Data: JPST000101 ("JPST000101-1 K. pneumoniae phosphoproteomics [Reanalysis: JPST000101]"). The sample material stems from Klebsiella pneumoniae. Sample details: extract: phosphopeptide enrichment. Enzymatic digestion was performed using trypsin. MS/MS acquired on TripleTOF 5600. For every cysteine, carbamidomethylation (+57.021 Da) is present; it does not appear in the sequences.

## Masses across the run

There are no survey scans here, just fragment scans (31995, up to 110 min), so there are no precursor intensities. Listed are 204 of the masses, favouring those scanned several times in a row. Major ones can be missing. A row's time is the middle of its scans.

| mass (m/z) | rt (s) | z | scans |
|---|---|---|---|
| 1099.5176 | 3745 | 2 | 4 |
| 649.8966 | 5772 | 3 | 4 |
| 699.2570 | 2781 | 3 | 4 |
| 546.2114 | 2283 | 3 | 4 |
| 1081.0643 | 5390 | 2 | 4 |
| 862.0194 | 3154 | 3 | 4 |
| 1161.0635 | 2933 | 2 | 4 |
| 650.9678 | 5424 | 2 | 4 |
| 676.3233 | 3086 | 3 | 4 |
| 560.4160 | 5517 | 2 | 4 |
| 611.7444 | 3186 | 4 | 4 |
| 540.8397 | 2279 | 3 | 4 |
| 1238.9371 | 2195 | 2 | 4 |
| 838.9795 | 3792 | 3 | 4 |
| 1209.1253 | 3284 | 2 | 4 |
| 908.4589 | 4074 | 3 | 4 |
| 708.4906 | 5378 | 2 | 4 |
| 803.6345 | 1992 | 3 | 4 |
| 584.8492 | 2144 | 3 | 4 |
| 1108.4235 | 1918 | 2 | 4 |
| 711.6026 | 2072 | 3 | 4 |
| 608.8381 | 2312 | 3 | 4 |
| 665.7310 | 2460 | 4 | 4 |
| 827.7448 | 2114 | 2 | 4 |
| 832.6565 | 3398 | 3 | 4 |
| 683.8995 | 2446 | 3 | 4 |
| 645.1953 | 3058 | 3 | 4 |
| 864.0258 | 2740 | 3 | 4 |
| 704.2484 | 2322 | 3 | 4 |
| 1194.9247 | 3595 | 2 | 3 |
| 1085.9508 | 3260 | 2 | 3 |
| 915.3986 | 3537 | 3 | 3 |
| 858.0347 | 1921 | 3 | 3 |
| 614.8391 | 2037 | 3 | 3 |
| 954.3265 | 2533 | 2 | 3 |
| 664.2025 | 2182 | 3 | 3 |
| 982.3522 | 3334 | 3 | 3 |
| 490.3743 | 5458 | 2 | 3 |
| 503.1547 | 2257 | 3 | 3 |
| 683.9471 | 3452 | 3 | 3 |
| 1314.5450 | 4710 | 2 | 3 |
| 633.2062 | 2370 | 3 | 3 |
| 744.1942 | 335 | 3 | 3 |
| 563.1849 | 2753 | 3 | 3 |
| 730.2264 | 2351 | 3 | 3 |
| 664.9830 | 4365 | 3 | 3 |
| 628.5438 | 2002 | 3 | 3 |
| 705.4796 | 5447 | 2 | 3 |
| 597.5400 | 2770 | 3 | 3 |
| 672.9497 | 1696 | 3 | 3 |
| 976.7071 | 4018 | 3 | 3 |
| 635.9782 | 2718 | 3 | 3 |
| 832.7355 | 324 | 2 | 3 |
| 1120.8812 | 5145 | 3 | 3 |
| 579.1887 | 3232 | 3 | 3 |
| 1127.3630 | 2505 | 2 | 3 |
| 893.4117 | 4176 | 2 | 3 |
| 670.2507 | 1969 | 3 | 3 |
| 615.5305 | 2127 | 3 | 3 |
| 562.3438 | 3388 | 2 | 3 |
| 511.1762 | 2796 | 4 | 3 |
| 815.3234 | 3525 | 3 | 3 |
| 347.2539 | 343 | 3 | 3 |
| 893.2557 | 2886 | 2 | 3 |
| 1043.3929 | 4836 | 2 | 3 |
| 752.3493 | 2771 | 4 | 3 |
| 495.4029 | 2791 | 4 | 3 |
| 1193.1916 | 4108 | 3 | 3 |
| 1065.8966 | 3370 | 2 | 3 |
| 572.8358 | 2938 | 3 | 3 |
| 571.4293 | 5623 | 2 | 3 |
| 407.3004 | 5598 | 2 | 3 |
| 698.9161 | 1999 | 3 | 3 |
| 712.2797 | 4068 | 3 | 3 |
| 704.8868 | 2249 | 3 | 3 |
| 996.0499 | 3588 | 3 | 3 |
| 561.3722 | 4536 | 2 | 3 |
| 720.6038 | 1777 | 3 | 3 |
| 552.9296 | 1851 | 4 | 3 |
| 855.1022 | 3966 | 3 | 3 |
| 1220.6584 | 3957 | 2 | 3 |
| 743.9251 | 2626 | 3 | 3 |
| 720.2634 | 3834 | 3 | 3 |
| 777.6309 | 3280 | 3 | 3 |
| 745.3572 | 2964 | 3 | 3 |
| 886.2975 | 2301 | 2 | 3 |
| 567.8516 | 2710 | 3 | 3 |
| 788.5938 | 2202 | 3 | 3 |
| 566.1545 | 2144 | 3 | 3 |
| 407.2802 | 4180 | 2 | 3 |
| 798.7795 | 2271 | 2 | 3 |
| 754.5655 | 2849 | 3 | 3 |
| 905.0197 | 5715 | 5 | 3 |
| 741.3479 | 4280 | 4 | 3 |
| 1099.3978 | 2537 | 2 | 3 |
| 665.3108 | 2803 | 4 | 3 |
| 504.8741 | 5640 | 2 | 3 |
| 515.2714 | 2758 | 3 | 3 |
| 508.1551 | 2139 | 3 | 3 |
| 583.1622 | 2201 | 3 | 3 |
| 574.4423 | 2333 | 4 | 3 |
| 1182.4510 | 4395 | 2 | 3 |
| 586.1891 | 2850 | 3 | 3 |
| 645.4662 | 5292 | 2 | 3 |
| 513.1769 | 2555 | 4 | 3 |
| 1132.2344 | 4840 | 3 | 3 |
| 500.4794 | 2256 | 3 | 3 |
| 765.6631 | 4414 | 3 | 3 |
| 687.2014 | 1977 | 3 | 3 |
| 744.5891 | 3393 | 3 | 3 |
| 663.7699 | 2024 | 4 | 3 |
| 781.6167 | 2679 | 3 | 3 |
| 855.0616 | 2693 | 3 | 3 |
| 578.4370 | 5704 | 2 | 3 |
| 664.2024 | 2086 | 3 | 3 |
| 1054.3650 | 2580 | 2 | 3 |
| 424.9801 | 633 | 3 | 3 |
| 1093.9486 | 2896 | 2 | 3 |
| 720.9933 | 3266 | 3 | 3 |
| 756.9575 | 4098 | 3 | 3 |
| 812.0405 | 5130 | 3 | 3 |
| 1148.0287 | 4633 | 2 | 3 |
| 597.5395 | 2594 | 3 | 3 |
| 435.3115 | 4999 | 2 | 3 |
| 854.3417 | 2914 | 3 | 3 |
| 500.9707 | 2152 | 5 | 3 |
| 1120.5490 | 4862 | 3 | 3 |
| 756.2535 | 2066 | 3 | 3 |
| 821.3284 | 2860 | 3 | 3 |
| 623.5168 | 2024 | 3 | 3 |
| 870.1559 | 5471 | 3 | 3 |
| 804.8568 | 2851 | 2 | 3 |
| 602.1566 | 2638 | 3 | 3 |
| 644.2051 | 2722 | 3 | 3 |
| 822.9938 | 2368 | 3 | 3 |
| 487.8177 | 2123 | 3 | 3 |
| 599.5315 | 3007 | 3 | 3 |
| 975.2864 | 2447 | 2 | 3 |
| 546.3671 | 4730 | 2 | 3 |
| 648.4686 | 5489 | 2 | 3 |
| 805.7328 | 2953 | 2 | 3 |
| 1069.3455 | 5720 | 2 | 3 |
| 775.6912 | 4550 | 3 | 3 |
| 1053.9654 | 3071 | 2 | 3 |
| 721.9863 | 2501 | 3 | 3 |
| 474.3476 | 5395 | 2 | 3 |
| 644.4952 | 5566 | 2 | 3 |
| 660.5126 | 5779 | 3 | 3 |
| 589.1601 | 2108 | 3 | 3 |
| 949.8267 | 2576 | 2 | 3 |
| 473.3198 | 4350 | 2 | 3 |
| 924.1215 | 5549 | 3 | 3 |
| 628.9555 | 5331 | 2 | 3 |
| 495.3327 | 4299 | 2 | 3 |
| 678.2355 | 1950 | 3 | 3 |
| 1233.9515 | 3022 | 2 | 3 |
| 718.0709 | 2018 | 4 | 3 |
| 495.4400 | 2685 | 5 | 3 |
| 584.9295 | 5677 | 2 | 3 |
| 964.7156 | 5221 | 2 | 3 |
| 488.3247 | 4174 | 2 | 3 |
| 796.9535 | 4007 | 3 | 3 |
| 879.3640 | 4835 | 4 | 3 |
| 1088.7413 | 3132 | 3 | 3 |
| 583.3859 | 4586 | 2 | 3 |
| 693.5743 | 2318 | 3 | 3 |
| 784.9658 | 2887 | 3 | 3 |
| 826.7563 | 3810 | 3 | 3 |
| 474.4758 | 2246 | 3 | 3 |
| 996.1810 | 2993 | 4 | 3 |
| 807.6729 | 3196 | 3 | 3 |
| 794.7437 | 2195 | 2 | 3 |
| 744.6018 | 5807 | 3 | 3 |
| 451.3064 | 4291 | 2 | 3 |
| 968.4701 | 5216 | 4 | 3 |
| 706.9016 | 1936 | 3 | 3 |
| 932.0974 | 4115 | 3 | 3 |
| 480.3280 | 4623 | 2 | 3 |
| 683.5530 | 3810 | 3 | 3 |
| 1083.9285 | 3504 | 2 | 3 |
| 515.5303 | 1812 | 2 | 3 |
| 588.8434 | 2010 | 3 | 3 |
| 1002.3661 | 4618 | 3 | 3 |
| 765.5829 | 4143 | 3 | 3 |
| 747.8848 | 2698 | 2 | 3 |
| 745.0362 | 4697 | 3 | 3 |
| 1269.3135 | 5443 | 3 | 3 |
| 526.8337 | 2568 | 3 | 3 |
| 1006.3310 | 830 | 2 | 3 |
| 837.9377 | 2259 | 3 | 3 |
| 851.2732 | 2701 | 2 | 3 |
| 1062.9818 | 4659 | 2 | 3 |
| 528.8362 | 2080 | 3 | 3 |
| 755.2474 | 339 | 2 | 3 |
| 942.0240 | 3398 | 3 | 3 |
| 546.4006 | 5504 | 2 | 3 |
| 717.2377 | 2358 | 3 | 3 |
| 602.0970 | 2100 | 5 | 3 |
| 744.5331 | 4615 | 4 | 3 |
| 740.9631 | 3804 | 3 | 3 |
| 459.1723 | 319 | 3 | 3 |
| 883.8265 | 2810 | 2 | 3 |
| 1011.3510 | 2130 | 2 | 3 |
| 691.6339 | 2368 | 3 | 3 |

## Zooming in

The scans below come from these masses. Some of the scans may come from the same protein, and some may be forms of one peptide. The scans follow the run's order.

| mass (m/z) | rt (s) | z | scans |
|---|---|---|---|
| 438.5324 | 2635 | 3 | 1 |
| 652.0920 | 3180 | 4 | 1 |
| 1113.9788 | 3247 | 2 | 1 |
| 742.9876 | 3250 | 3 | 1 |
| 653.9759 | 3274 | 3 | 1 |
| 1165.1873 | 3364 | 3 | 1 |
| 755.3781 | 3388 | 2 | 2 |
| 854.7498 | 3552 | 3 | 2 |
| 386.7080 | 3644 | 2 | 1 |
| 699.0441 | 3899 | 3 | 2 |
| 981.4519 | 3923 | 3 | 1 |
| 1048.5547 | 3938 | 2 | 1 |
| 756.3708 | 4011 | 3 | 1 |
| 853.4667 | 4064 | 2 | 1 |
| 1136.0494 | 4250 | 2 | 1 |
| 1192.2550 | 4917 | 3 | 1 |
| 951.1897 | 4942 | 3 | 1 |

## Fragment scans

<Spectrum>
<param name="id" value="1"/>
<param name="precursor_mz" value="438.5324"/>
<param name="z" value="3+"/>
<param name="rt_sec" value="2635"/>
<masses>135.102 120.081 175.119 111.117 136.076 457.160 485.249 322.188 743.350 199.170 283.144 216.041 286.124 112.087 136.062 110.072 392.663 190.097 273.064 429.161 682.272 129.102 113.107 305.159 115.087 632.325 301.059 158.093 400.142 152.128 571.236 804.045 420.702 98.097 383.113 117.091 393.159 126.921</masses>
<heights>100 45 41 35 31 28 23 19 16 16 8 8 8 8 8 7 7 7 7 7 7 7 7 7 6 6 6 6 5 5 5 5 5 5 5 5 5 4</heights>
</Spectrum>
Fragment ions: 175.119 [y1 +R] | 322.188 [y2 +F] | 485.249 [y3 +Y] | 632.325 [y4 +F] | 301.059 [b2 +GY[+79.9663]] | 457.160 [b3 +R] | 682.272 [b5 +PQ] | 158.093 [y1-NH3] | 305.159 [y2-NH3] | 743.350 [y5-NH3] | 420.702 [y6-NH3++] | 273.064 [a2] | 429.161 [a3] | 112.087 [imm R-NH3] | 120.081 [imm F] | 136.076 [imm Y] | 216.041 [imm Y(ph)]
Best candidate: GY[+79.9663]RPQFYFR
Match probability: 99%

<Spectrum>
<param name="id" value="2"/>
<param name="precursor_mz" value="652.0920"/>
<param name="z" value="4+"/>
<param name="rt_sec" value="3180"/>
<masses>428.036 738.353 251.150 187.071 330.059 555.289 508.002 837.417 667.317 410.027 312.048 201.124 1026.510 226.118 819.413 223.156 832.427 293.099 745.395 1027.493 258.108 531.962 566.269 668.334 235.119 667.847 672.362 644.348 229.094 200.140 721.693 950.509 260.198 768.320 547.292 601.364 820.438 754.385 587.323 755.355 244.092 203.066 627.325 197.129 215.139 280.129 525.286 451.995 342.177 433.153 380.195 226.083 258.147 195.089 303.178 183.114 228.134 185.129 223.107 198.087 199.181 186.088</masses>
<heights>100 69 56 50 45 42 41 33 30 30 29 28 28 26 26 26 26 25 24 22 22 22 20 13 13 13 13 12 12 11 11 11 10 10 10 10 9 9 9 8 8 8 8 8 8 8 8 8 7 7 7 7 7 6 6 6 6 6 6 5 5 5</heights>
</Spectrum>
Fragment ions: 566.269 [y4] | 667.317 [y5 +T] | 738.353 [y6 +A] | 837.417 [y7 +V] | 950.509 [y8 +L] | 251.150 [b2 +HL] | 555.289 [b10++] | 667.847 [b12++ +PQ] | 819.413 [y7-H2O] | 223.156 [a2]
Best candidate: HLTFNGKPVDPQATFLVATNNYR via the M+2 peak
Match probability: 85%

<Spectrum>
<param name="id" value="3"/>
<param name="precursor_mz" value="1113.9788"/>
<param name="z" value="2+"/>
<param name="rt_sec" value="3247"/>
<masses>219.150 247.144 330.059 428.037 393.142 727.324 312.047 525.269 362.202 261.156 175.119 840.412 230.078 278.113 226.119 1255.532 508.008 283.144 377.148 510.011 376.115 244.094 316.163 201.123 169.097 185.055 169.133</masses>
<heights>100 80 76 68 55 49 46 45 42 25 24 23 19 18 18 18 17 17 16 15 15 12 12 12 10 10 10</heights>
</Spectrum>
Fragment ions: 261.156 [y2 +NK] | 362.202 [y3 +T] | 525.269 [y4 +Y] | 727.324 [y6 +SD] | 840.412 [y7 +L] | 1255.532 [y11] | 247.144 [b2 +VF] | 219.150 [a2] | 201.123 [int. LS] | 230.078 [int. ND] | 278.113 [int. YN] | 377.148 [int. NDF] | 393.142 [int. YND]
Best candidate: VFYNDFDANDADLSDYTNK
Match probability: 90%

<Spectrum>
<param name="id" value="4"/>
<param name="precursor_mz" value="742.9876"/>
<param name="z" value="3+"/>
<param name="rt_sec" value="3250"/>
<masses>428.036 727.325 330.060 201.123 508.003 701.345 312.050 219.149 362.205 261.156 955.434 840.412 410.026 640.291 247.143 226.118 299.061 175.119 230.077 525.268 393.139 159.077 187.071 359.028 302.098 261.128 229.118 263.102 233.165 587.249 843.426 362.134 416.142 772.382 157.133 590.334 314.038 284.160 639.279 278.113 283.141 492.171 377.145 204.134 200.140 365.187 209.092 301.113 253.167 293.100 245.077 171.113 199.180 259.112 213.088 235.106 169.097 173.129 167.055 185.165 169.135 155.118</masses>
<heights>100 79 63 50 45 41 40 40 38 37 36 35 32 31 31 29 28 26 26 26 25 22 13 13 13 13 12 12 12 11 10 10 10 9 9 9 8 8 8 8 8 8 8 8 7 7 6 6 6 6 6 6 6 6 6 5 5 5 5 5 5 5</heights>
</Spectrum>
The same neutral mass as scan 3, in a different charge state and at about the same time. Recurring here: scan 3's b2, y2, y3, y4, y6 and y7.
Fragment ions: 261.156 [y2 +NK] | 362.205 [y3 +T] | 525.268 [y4 +Y] | 640.291 [y5 +D] | 727.325 [y6 +S] | 840.412 [y7 +L] | 955.434 [y8 +D] | 247.143 [b2 +VF] | 639.279 [b5 +YND] | 219.149 [a2] | 301.113 [int. DAN] | 302.098 [int. DAD] | 377.145 [int. NDF] | 393.139 [int. YND] | 416.142 [int. DAND] | 492.171 [int. NDFD]
Best candidate: VFYNDFDANDADLSDYTNK
Match probability: 99%

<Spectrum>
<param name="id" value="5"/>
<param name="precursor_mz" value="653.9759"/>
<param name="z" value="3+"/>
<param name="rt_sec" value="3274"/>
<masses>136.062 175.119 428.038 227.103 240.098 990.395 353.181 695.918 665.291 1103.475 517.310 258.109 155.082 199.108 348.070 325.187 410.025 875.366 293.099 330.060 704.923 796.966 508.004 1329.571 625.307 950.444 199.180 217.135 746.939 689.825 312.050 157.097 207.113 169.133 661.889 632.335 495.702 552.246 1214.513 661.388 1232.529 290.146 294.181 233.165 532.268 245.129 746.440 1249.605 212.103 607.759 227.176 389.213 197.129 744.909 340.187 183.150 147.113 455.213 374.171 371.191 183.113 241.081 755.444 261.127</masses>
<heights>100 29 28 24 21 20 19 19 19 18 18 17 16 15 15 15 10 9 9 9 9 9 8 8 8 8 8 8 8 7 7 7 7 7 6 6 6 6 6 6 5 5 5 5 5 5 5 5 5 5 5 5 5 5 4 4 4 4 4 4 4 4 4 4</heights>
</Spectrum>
Fragment ions: 175.119 [y1 +R] | 290.146 [y2 +D] | 389.213 [y3 +V] | 517.310 [y4 +K] | 632.335 [y5 +D] | 875.366 [y6 +Y[+79.9663]] | 990.395 [y7 +D] | 495.702 [y7++] | 1103.475 [y8 +I] | 552.246 [y8++] | 1232.529 [y9 +E] | 1329.571 [y10 +P] | 665.291 [y10++] | 258.109 [b2 +EQ] | 371.191 [b3 +I] | 1214.513 [y9-H2O] | 607.759 [y9-H2O++] | 240.098 [b2-H2O] | 241.081 [b2-NH3] | 353.181 [b3-H2O] | 340.187 [int. PEI] | 374.171 [int. FPE] | 455.213 [int. PEID]
Best candidate: EQIIFPEIDY[+79.9663]DKVDR
Match probability: 99%

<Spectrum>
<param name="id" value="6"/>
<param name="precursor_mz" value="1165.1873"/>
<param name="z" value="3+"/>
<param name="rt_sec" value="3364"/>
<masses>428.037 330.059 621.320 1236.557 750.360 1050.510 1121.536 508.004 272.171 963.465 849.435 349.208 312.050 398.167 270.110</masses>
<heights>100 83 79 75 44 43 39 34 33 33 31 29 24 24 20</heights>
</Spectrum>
Fragment ions: 349.208 [y3 +TTK] | 621.320 [y6 +GSQ] | 750.360 [y7 +E] | 849.435 [y8 +V] | 963.465 [y9 +N] | 1050.510 [y10 +S] | 1121.536 [y11 +A] | 1236.557 [y12 +D] | 270.110 [b3-H2O] | 398.167 [b4-H2O]
Best candidate: GETQINDQLIGYGQWEYNM[+15.9949]DASNVEGSQTTK via the M+1 peak
Match probability: 55%
Lower-ranked matches: GETQIN[+0.9840]DQLIGYGQWEYNM[+15.9949]DASNVEGSQTTK - 15%; GETQINDQLIGYGQWEYN[+0.9840]M[+15.9949]DASNVEGSQTTK - 10%
Either deamidation, or the instrument picked a heavier isotope.

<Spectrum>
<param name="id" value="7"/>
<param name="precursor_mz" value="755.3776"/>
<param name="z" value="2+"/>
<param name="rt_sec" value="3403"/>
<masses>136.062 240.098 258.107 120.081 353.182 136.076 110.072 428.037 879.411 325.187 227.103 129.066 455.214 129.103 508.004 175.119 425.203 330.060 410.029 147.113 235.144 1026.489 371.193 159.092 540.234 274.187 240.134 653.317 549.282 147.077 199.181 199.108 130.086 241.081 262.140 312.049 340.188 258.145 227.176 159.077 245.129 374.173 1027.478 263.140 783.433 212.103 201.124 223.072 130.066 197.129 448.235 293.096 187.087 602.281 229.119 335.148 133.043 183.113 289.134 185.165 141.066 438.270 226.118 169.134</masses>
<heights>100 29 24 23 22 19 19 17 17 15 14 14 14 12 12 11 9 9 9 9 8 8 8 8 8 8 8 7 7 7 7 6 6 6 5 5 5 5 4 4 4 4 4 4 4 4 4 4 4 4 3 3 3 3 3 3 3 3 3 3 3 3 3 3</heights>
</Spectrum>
Against scan 5, the neutral mass is about 450.17 Da lighter. The peaks in common include scan 5's b2 and b3. Shifted by that mass: that scan's y6 to 425.203 (y3 here), y7 to 540.234 (y4 here), y8 to 653.317 (y5 here), y10 to 879.411 (y7 here).
Fragment ions: 147.113 [y1 +K] | 262.140 [y2 +D] | 425.203 [y3 +Y] | 540.234 [y4 +D] | 653.317 [y5 +I] | 879.411 [y7 +PE] | 1026.489 [y8 +F] | 258.107 [b2 +EQ] | 371.193 [b3 +I] | 129.103 [y1-H2O] | 130.086 [y1-NH3] | 240.098 [b2-H2O] | 241.081 [b2-NH3] | 353.182 [b3-H2O] | 340.188 [int. PEI] | 374.173 [int. FPE] | 455.214 [int. PEID] | 120.081 [imm F] | 136.076 [imm Y]
Best candidate: EQIIFPEIDYDK
Match probability: 99%

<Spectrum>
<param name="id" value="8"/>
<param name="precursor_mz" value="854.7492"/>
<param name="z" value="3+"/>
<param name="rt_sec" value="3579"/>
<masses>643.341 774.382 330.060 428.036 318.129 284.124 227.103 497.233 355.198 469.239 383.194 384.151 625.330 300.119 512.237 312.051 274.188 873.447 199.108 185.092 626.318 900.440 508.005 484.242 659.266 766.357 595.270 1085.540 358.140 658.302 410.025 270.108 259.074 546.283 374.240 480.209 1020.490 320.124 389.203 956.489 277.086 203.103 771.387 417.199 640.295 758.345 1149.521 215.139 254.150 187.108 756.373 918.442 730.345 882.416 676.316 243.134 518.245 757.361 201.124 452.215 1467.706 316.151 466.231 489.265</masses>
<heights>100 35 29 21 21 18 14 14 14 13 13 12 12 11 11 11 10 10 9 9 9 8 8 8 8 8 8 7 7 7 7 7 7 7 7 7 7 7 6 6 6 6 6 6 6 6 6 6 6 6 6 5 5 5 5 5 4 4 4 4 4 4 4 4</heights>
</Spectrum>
Fragment ions: 374.240 [y3 +NIK] | 489.265 [y4 +D] | 546.283 [y5 +G] | 643.341 [y6 +P] | 774.382 [y7 +M] | 873.447 [y8 +V] | 1020.490 [y9 +M[+15.9949]] | 1149.521 [y10 +E] | 766.357 [y14++] | 203.103 [b2 +TT] | 318.129 [b3 +D] | 417.199 [b4 +V] | 518.245 [b5 +T] | 676.316 [b7 +GT] | 918.442 [b9 +IE] | 625.330 [y6-H2O] | 626.318 [y6-NH3] | 756.373 [y7-H2O] | 757.361 [y7-NH3] | 956.489 [y9-CH4SO] | 1467.706 [y14-CH4SO] | 185.092 [b2-H2O] | 300.119 [b3-H2O] | 658.302 [b7-H2O] | 771.387 [b8-H2O] | 900.440 [b9-H2O] | 389.203 [a4] | 199.108 [int. PE-CO] | 201.124 [int. VT] | 215.139 [int. TI] | 227.103 [int. PE] | 243.134 [int. IE] | 259.074 [int. EM[+15.9949]-H2O] | 270.108 [int. PGD] | 277.086 [int. EM[+15.9949]] | 284.124 [int. PEG] | 316.151 [int. TDV] | 383.194 [int. PEGV] | 384.151 [int. PGDN] | 497.233 [int. PGDNI] | 512.237 [int. PEGVE] | 659.266 [int. PEGVEM[+15.9949]]
Best candidate: TTDVTGTIELPEGVEM[+15.9949]VMPGDNIK
Match probability: 99%

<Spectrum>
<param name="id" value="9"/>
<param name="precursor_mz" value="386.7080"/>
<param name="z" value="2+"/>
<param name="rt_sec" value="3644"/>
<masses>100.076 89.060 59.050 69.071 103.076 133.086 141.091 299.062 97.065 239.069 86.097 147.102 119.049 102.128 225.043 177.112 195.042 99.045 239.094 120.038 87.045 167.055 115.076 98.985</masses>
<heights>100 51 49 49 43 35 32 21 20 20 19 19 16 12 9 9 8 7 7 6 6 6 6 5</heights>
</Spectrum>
Fragment ions: no ion series assigned
Best candidate: unknown

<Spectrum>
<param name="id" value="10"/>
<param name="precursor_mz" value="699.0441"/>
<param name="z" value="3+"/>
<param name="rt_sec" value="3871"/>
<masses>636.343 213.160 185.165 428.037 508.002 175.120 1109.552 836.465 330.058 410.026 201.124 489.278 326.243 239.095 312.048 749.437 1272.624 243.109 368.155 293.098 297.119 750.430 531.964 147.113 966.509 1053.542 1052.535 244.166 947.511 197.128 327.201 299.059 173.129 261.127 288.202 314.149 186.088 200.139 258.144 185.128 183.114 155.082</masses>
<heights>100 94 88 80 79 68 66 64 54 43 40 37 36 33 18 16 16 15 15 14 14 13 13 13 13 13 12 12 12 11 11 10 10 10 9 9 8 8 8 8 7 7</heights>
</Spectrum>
Fragment ions: 175.120 [y1 +R] | 288.202 [y2 +L] | 489.278 [y4 +NS] | 636.343 [y5 +F] | 749.437 [y6 +L] | 836.465 [y7 +S] | 1052.535 [y9 +SE] | 1109.552 [y10 +G] | 1272.624 [y11 +Y] | 213.160 [b2 +IV] | 326.243 [b3 +I] | 947.511 [y8-H2O] | 185.165 [a2] | 173.129 [int. SL-CO] | 183.114 [int. SL-H2O] | 185.128 [int. IA] | 186.088 [int. AN] | 201.124 [int. SL] | 243.109 [int. ANG] | 314.149 [int. ANGA] | 1053.542 [y9 iso1]
Best candidate: IVIIANGAAYGSESLFNSLR
Match probability: 99%

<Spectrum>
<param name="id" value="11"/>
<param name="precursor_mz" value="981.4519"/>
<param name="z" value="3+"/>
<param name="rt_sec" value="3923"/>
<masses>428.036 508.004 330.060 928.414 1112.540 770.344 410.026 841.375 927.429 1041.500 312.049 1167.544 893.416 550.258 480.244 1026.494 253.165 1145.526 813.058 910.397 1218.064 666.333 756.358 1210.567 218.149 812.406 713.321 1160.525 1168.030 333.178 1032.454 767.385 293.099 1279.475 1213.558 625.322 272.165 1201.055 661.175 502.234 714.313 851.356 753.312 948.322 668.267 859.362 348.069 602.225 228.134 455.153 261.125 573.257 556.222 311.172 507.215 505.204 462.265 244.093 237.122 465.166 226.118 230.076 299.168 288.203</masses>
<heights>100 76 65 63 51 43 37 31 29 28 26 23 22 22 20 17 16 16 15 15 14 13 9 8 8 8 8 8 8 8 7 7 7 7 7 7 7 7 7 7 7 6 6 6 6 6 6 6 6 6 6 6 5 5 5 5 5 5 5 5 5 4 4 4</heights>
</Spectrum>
Fragment ions: 550.258 [y5] | 713.321 [y6 +Y] | 770.344 [y7 +G] | 841.375 [y8 +A] | 928.414 [y9 +S] | 1041.500 [y10 +L] | 1112.540 [y11 +A] | 756.358 [y15++] | 753.312 [y7-NH3] | 910.397 [y9-H2O] | 455.153 [b5-NH3] | 602.225 [b6-NH3] | 230.076 [int. GDG]
Best candidate: QNGDGFSTAATYAFDNGIALSAGYSSSNR
Match probability: 90%

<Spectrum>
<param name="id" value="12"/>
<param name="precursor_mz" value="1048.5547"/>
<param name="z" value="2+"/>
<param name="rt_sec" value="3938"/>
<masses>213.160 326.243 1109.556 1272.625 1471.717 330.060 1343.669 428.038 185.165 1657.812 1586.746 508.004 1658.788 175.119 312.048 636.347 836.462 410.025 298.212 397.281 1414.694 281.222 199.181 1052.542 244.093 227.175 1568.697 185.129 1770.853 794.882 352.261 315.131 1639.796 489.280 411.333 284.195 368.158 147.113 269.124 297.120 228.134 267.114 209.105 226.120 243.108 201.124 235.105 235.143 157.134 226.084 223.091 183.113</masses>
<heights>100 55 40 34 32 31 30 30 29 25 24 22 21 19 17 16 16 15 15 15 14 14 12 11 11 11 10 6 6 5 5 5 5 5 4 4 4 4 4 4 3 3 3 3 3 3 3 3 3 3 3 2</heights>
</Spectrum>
Relative to scan 10, the neutral mass is about 0.98 Da heavier. Shared peaks include scan 10's b3, y1, y4, y5, y7, y9, y10 and y11.
Fragment ions: 175.119 [y1 +R] | 489.280 [y4 +NSL] | 636.347 [y5 +F] | 836.462 [y7 +SL] | 1052.542 [y9 +SE] | 1109.556 [y10 +G] | 1272.625 [y11 +Y] | 1343.669 [y12 +A] | 1414.694 [y13 +A] | 1471.717 [y14 +G] | 1586.746 [y15 +N[+0.9840]] | 1770.853 [y17 +IA] | 213.160 [b2 +IV] | 326.243 [b3 +I] | 185.165 [a2] | 157.134 [int. IA-CO] | 183.113 [int. SL-H2O] | 185.129 [int. IA] | 199.181 [int. II-CO] | 201.124 [int. SL] | 227.175 [int. II] | 244.093 [int. AN[+0.9840]G] | 298.212 [int. IIA] | 315.131 [int. AN[+0.9840]GA] | 397.281 [int. VIIA]
Best candidate: IVIIAN[+0.9840]GAAYGSESLFNSLR
Match probability: 98%

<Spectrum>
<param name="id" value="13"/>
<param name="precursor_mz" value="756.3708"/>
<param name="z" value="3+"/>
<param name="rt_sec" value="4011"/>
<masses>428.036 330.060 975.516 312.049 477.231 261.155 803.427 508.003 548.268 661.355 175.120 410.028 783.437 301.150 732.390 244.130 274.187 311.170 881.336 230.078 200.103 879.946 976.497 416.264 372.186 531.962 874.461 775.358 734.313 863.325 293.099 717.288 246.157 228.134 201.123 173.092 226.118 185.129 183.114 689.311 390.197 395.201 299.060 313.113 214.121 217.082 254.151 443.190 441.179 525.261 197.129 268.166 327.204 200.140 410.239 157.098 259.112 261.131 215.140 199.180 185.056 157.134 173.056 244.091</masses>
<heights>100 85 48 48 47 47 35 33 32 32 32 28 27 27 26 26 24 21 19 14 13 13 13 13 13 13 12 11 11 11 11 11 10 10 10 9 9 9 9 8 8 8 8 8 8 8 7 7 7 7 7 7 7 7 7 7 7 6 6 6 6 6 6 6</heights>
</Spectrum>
Fragment ions: 261.155 [y2 +NK] | 390.197 [y3 +E] | 477.231 [y4 +S] | 548.268 [y5 +A] | 661.355 [y6 +L] | 732.390 [y7 +A] | 803.427 [y8 +A] | 874.461 [y9 +A] | 975.516 [y10 +T] | 173.056 [b2 +N[+0.9840]G] | 230.078 [b3 +G] | 443.190 [b5 +VN] | 734.313 [b8 +SGF] | 244.130 [y2-NH3] | 372.186 [y3-H2O] | 717.288 [b8-NH3] | 214.121 [int. GGV] | 301.150 [int. VNS] | 327.204 [int. AAAL]
Best candidate: N[+0.9840]GGVNSGFM[+15.9949]IAQVTAAALASENK
Match probability: 95%

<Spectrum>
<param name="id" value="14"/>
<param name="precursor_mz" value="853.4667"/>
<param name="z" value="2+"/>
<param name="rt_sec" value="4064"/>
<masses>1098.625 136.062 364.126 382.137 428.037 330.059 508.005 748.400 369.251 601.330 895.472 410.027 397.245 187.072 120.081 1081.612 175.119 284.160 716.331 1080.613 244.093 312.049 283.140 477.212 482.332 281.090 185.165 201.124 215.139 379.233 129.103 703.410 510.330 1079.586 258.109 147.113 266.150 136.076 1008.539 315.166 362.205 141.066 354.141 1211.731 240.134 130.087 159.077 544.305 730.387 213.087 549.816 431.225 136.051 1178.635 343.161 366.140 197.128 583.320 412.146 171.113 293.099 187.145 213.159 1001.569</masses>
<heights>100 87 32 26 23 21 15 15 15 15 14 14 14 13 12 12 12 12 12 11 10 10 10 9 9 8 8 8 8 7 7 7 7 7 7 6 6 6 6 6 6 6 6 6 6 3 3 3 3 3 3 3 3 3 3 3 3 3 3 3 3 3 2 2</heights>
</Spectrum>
Fragment ions: 175.119 [y1 +R] | 703.410 [y6] | 1001.569 [y9 +GQL] | 1098.625 [y10 +P] | 549.816 [y10++] | 281.090 [b2 +S[+79.9663]L] | 382.137 [b3 +T] | 1080.613 [y10-H2O] | 284.160 [b3-H3PO4] | 364.126 [b3-H2O] | 397.245 [b4-H3PO4] | 477.212 [b4-H2O] | 510.330 [b5-H3PO4] | 354.141 [a3] | 283.140 [int. PGQ] | 1081.612 [y10-H2O iso1]
Best candidate: S[+79.9663]LTLIPGQLSLSQLR
Match probability: 80%
Lower-ranked matches: SLT[+79.9663]LIPGQLSLSQLR - 20%
The doubt is over which residue is modified.

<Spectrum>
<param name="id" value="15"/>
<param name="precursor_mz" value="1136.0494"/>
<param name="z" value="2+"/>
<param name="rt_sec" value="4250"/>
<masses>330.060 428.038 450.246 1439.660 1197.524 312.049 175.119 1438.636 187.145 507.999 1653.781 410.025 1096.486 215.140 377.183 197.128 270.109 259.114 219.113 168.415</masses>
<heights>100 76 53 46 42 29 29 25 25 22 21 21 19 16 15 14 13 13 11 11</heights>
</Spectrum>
Fragment ions: 175.119 [y1 +R] | 450.246 [y3 +FQ] | 1096.486 [y8] | 1197.524 [y9 +T] | 1438.636 [y11 +LQ] | 219.113 [b2 +FA]
Best candidate: FAGETLTLLQTWSEEDFQR
Match probability: 90%

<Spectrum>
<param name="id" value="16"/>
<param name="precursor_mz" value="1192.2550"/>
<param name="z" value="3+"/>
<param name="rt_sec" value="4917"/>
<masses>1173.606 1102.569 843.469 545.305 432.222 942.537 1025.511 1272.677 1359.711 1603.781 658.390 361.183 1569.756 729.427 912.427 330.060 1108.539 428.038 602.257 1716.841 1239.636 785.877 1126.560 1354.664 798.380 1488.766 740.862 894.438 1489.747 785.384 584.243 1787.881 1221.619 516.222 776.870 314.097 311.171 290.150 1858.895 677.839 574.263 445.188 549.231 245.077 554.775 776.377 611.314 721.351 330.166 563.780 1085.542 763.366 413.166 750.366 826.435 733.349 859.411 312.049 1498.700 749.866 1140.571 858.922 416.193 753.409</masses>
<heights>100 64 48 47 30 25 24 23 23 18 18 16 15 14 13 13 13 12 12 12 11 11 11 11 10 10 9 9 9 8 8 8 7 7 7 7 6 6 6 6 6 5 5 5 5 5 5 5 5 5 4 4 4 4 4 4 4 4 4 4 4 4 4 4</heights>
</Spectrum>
Fragment ions: 361.183 [y3 +EGR] | 432.222 [y4 +A] | 545.305 [y5 +L] | 658.390 [y6 +I] | 729.427 [y7 +A] | 843.469 [y8 +N] | 942.537 [y9 +V] | 1102.569 [y10 +C] | 1173.606 [y11 +A] | 1272.677 [y12 +V] | 1359.711 [y13 +S] | 1488.766 [y14 +E] | 1603.781 [y15 +D] | 602.257 [b5] | 798.380 [b7 +PV] | 912.427 [b8 +N] | 1025.511 [b9 +I] | 1126.560 [b10 +T] | 563.780 [b10++] | 1239.636 [b11 +L] | 1354.664 [b12 +D] | 677.839 [b12++] | 721.351 [b13++ +S] | 1498.700 [b14 +G] | 749.866 [b14++] | 1569.756 [b15 +A] | 785.384 [b15++] | 1716.841 [b16 +F] | 858.922 [b16++] | 1787.881 [b17 +A] | 894.438 [b17++] | 1858.895 [b18 +A] | 1108.539 [b21++ +IDE] | 826.435 [y8-NH3] | 1085.542 [y10-NH3] | 584.243 [b5-H2O] | 554.775 [b10-H2O++] | 1221.619 [b11-H2O] | 611.314 [b11-H2O++] | 740.862 [b14-H2O++] | 776.377 [b15-H2O++] | 776.870 [b15-NH3++] | 574.263 [a5] | 245.077 [int. DE] | 290.150 [int. AFA] | 311.171 [int. PVN] | 330.166 [int. TLD] | 445.188 [int. ACVN] | 750.366 [b14++ iso1]
Best candidate: DVYSHPVNITLDSGAFAAIDESVACVNAILAEGR
Match probability: 99%

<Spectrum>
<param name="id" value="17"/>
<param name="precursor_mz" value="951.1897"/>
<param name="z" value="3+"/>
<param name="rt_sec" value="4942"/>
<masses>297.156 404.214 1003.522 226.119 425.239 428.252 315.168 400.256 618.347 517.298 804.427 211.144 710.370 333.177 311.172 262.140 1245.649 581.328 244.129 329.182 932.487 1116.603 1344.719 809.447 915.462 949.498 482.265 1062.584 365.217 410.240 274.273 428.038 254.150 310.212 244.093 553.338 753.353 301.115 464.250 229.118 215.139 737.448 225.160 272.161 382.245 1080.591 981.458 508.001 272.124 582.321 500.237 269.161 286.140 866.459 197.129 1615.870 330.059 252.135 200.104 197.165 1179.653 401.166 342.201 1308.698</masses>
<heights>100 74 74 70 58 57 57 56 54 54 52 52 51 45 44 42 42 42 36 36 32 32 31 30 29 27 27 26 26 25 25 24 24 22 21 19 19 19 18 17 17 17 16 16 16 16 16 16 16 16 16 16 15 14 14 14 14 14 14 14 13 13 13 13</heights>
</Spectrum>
Fragment ions: 262.140 [y2 +DK] | 333.177 [y3 +A] | 404.214 [y4 +A] | 517.298 [y5 +L] | 618.347 [y6 +T] | 804.427 [y7 +W] | 932.487 [y8 +Q] | 1003.522 [y9 +A] | 1116.603 [y10 +L] | 1245.649 [y11 +E] | 1344.719 [y12 +V] | 1615.870 [y15 +GTL] | 244.129 [b3 +GVS] | 315.168 [b4 +A] | 428.252 [b5 +L] | 915.462 [y8-NH3] | 226.119 [b3-H2O] | 297.156 [b4-H2O] | 410.240 [b5-H2O] | 400.256 [a5] | 197.129 [int. TL-H2O] | 200.104 [int. AQ] | 211.144 [int. LP] | 215.139 [int. TL] | 229.118 [int. VE] | 254.150 [int. SAL-H2O] | 272.124 [int. VDG] | 272.161 [int. SAL] | 286.140 [int. GVE] | 310.212 [int. PLV] | 342.201 [int. LVE] | 401.166 [int. DGVE] | 425.239 [int. PLVD] | 482.265 [int. PLVDG] | 581.328 [int. PLVDGV]
Best candidate: GVSALPLVDGVEVGTLVELAQWTLAADK
Match probability: 99%

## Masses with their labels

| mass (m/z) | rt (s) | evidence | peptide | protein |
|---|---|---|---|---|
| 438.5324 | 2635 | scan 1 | GY[+79.9663]RPQFYFR | tufA |
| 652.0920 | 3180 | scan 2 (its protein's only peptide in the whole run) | HLTFNGKPVDPQATFLVATNNYR via the M+2 peak | cpdB (rests on one peptide) |
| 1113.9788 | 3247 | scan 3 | VFYNDFDANDADLSDYTNK | bamA |
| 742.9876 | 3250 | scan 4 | VFYNDFDANDADLSDYTNK | bamA |
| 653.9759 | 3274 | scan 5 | EQIIFPEIDY[+79.9663]DKVDR | rplE |
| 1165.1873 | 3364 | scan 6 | GETQINDQLIGYGQWEYNM[+15.9949]DASNVEGSQTTK via the M+1 peak (uncertain) | ompF, if the peptide is right |
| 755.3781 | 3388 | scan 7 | EQIIFPEIDYDK | rplE |
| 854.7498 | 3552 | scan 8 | TTDVTGTIELPEGVEM[+15.9949]VMPGDNIK | tufA |
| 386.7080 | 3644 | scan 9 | unknown | - |
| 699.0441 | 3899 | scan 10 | IVIIANGAAYGSESLFNSLR | Protein YchN (A0A483MBX0) |
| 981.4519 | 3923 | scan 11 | QNGDGFSTAATYAFDNGIALSAGYSSSNR | ompF |
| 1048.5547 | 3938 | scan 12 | IVIIAN[+0.9840]GAAYGSESLFNSLR | Protein YchN (A0A483MBX0) |
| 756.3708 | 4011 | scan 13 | N[+0.9840]GGVNSGFM[+15.9949]IAQVTAAALASENK | hutH |
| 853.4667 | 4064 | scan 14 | S[+79.9663]LTLIPGQLSLSQLR (site uncertain) | hutH |
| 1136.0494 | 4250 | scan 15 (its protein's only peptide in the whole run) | FAGETLTLLQTWSEEDFQR | syd (rests on one peptide) |
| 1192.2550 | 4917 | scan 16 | DVYSHPVNITLDSGAFAAIDESVACVNAILAEGR | a variant or close relative of hutH |
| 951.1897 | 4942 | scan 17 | GVSALPLVDGVEVGTLVELAQWTLAADK | Protein YchN (A0A483MBX0) |

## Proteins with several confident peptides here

- Scans 1 and 8: 2 peptides of Elongation factor Tu (tufA, A6TEX7). These scans cover residues 326-358 of its 394 residues.
- Scans 5 and 7: 2 peptides of Large ribosomal subunit protein uL5 (rplE, A6TEW0). These scans cover residues 134-148 of its 179 residues.
- Scans 10, 12 and 17: 2 peptides of Protein YchN (ETF13_20435, A0A483MBX0). These scans cover residues 4-23 and 86-113 of its 117 residues.
- Scans 13, 14 and 16: 3 peptides of Histidine ammonia-lyase (hutH, A6T6L1) or of its close relatives.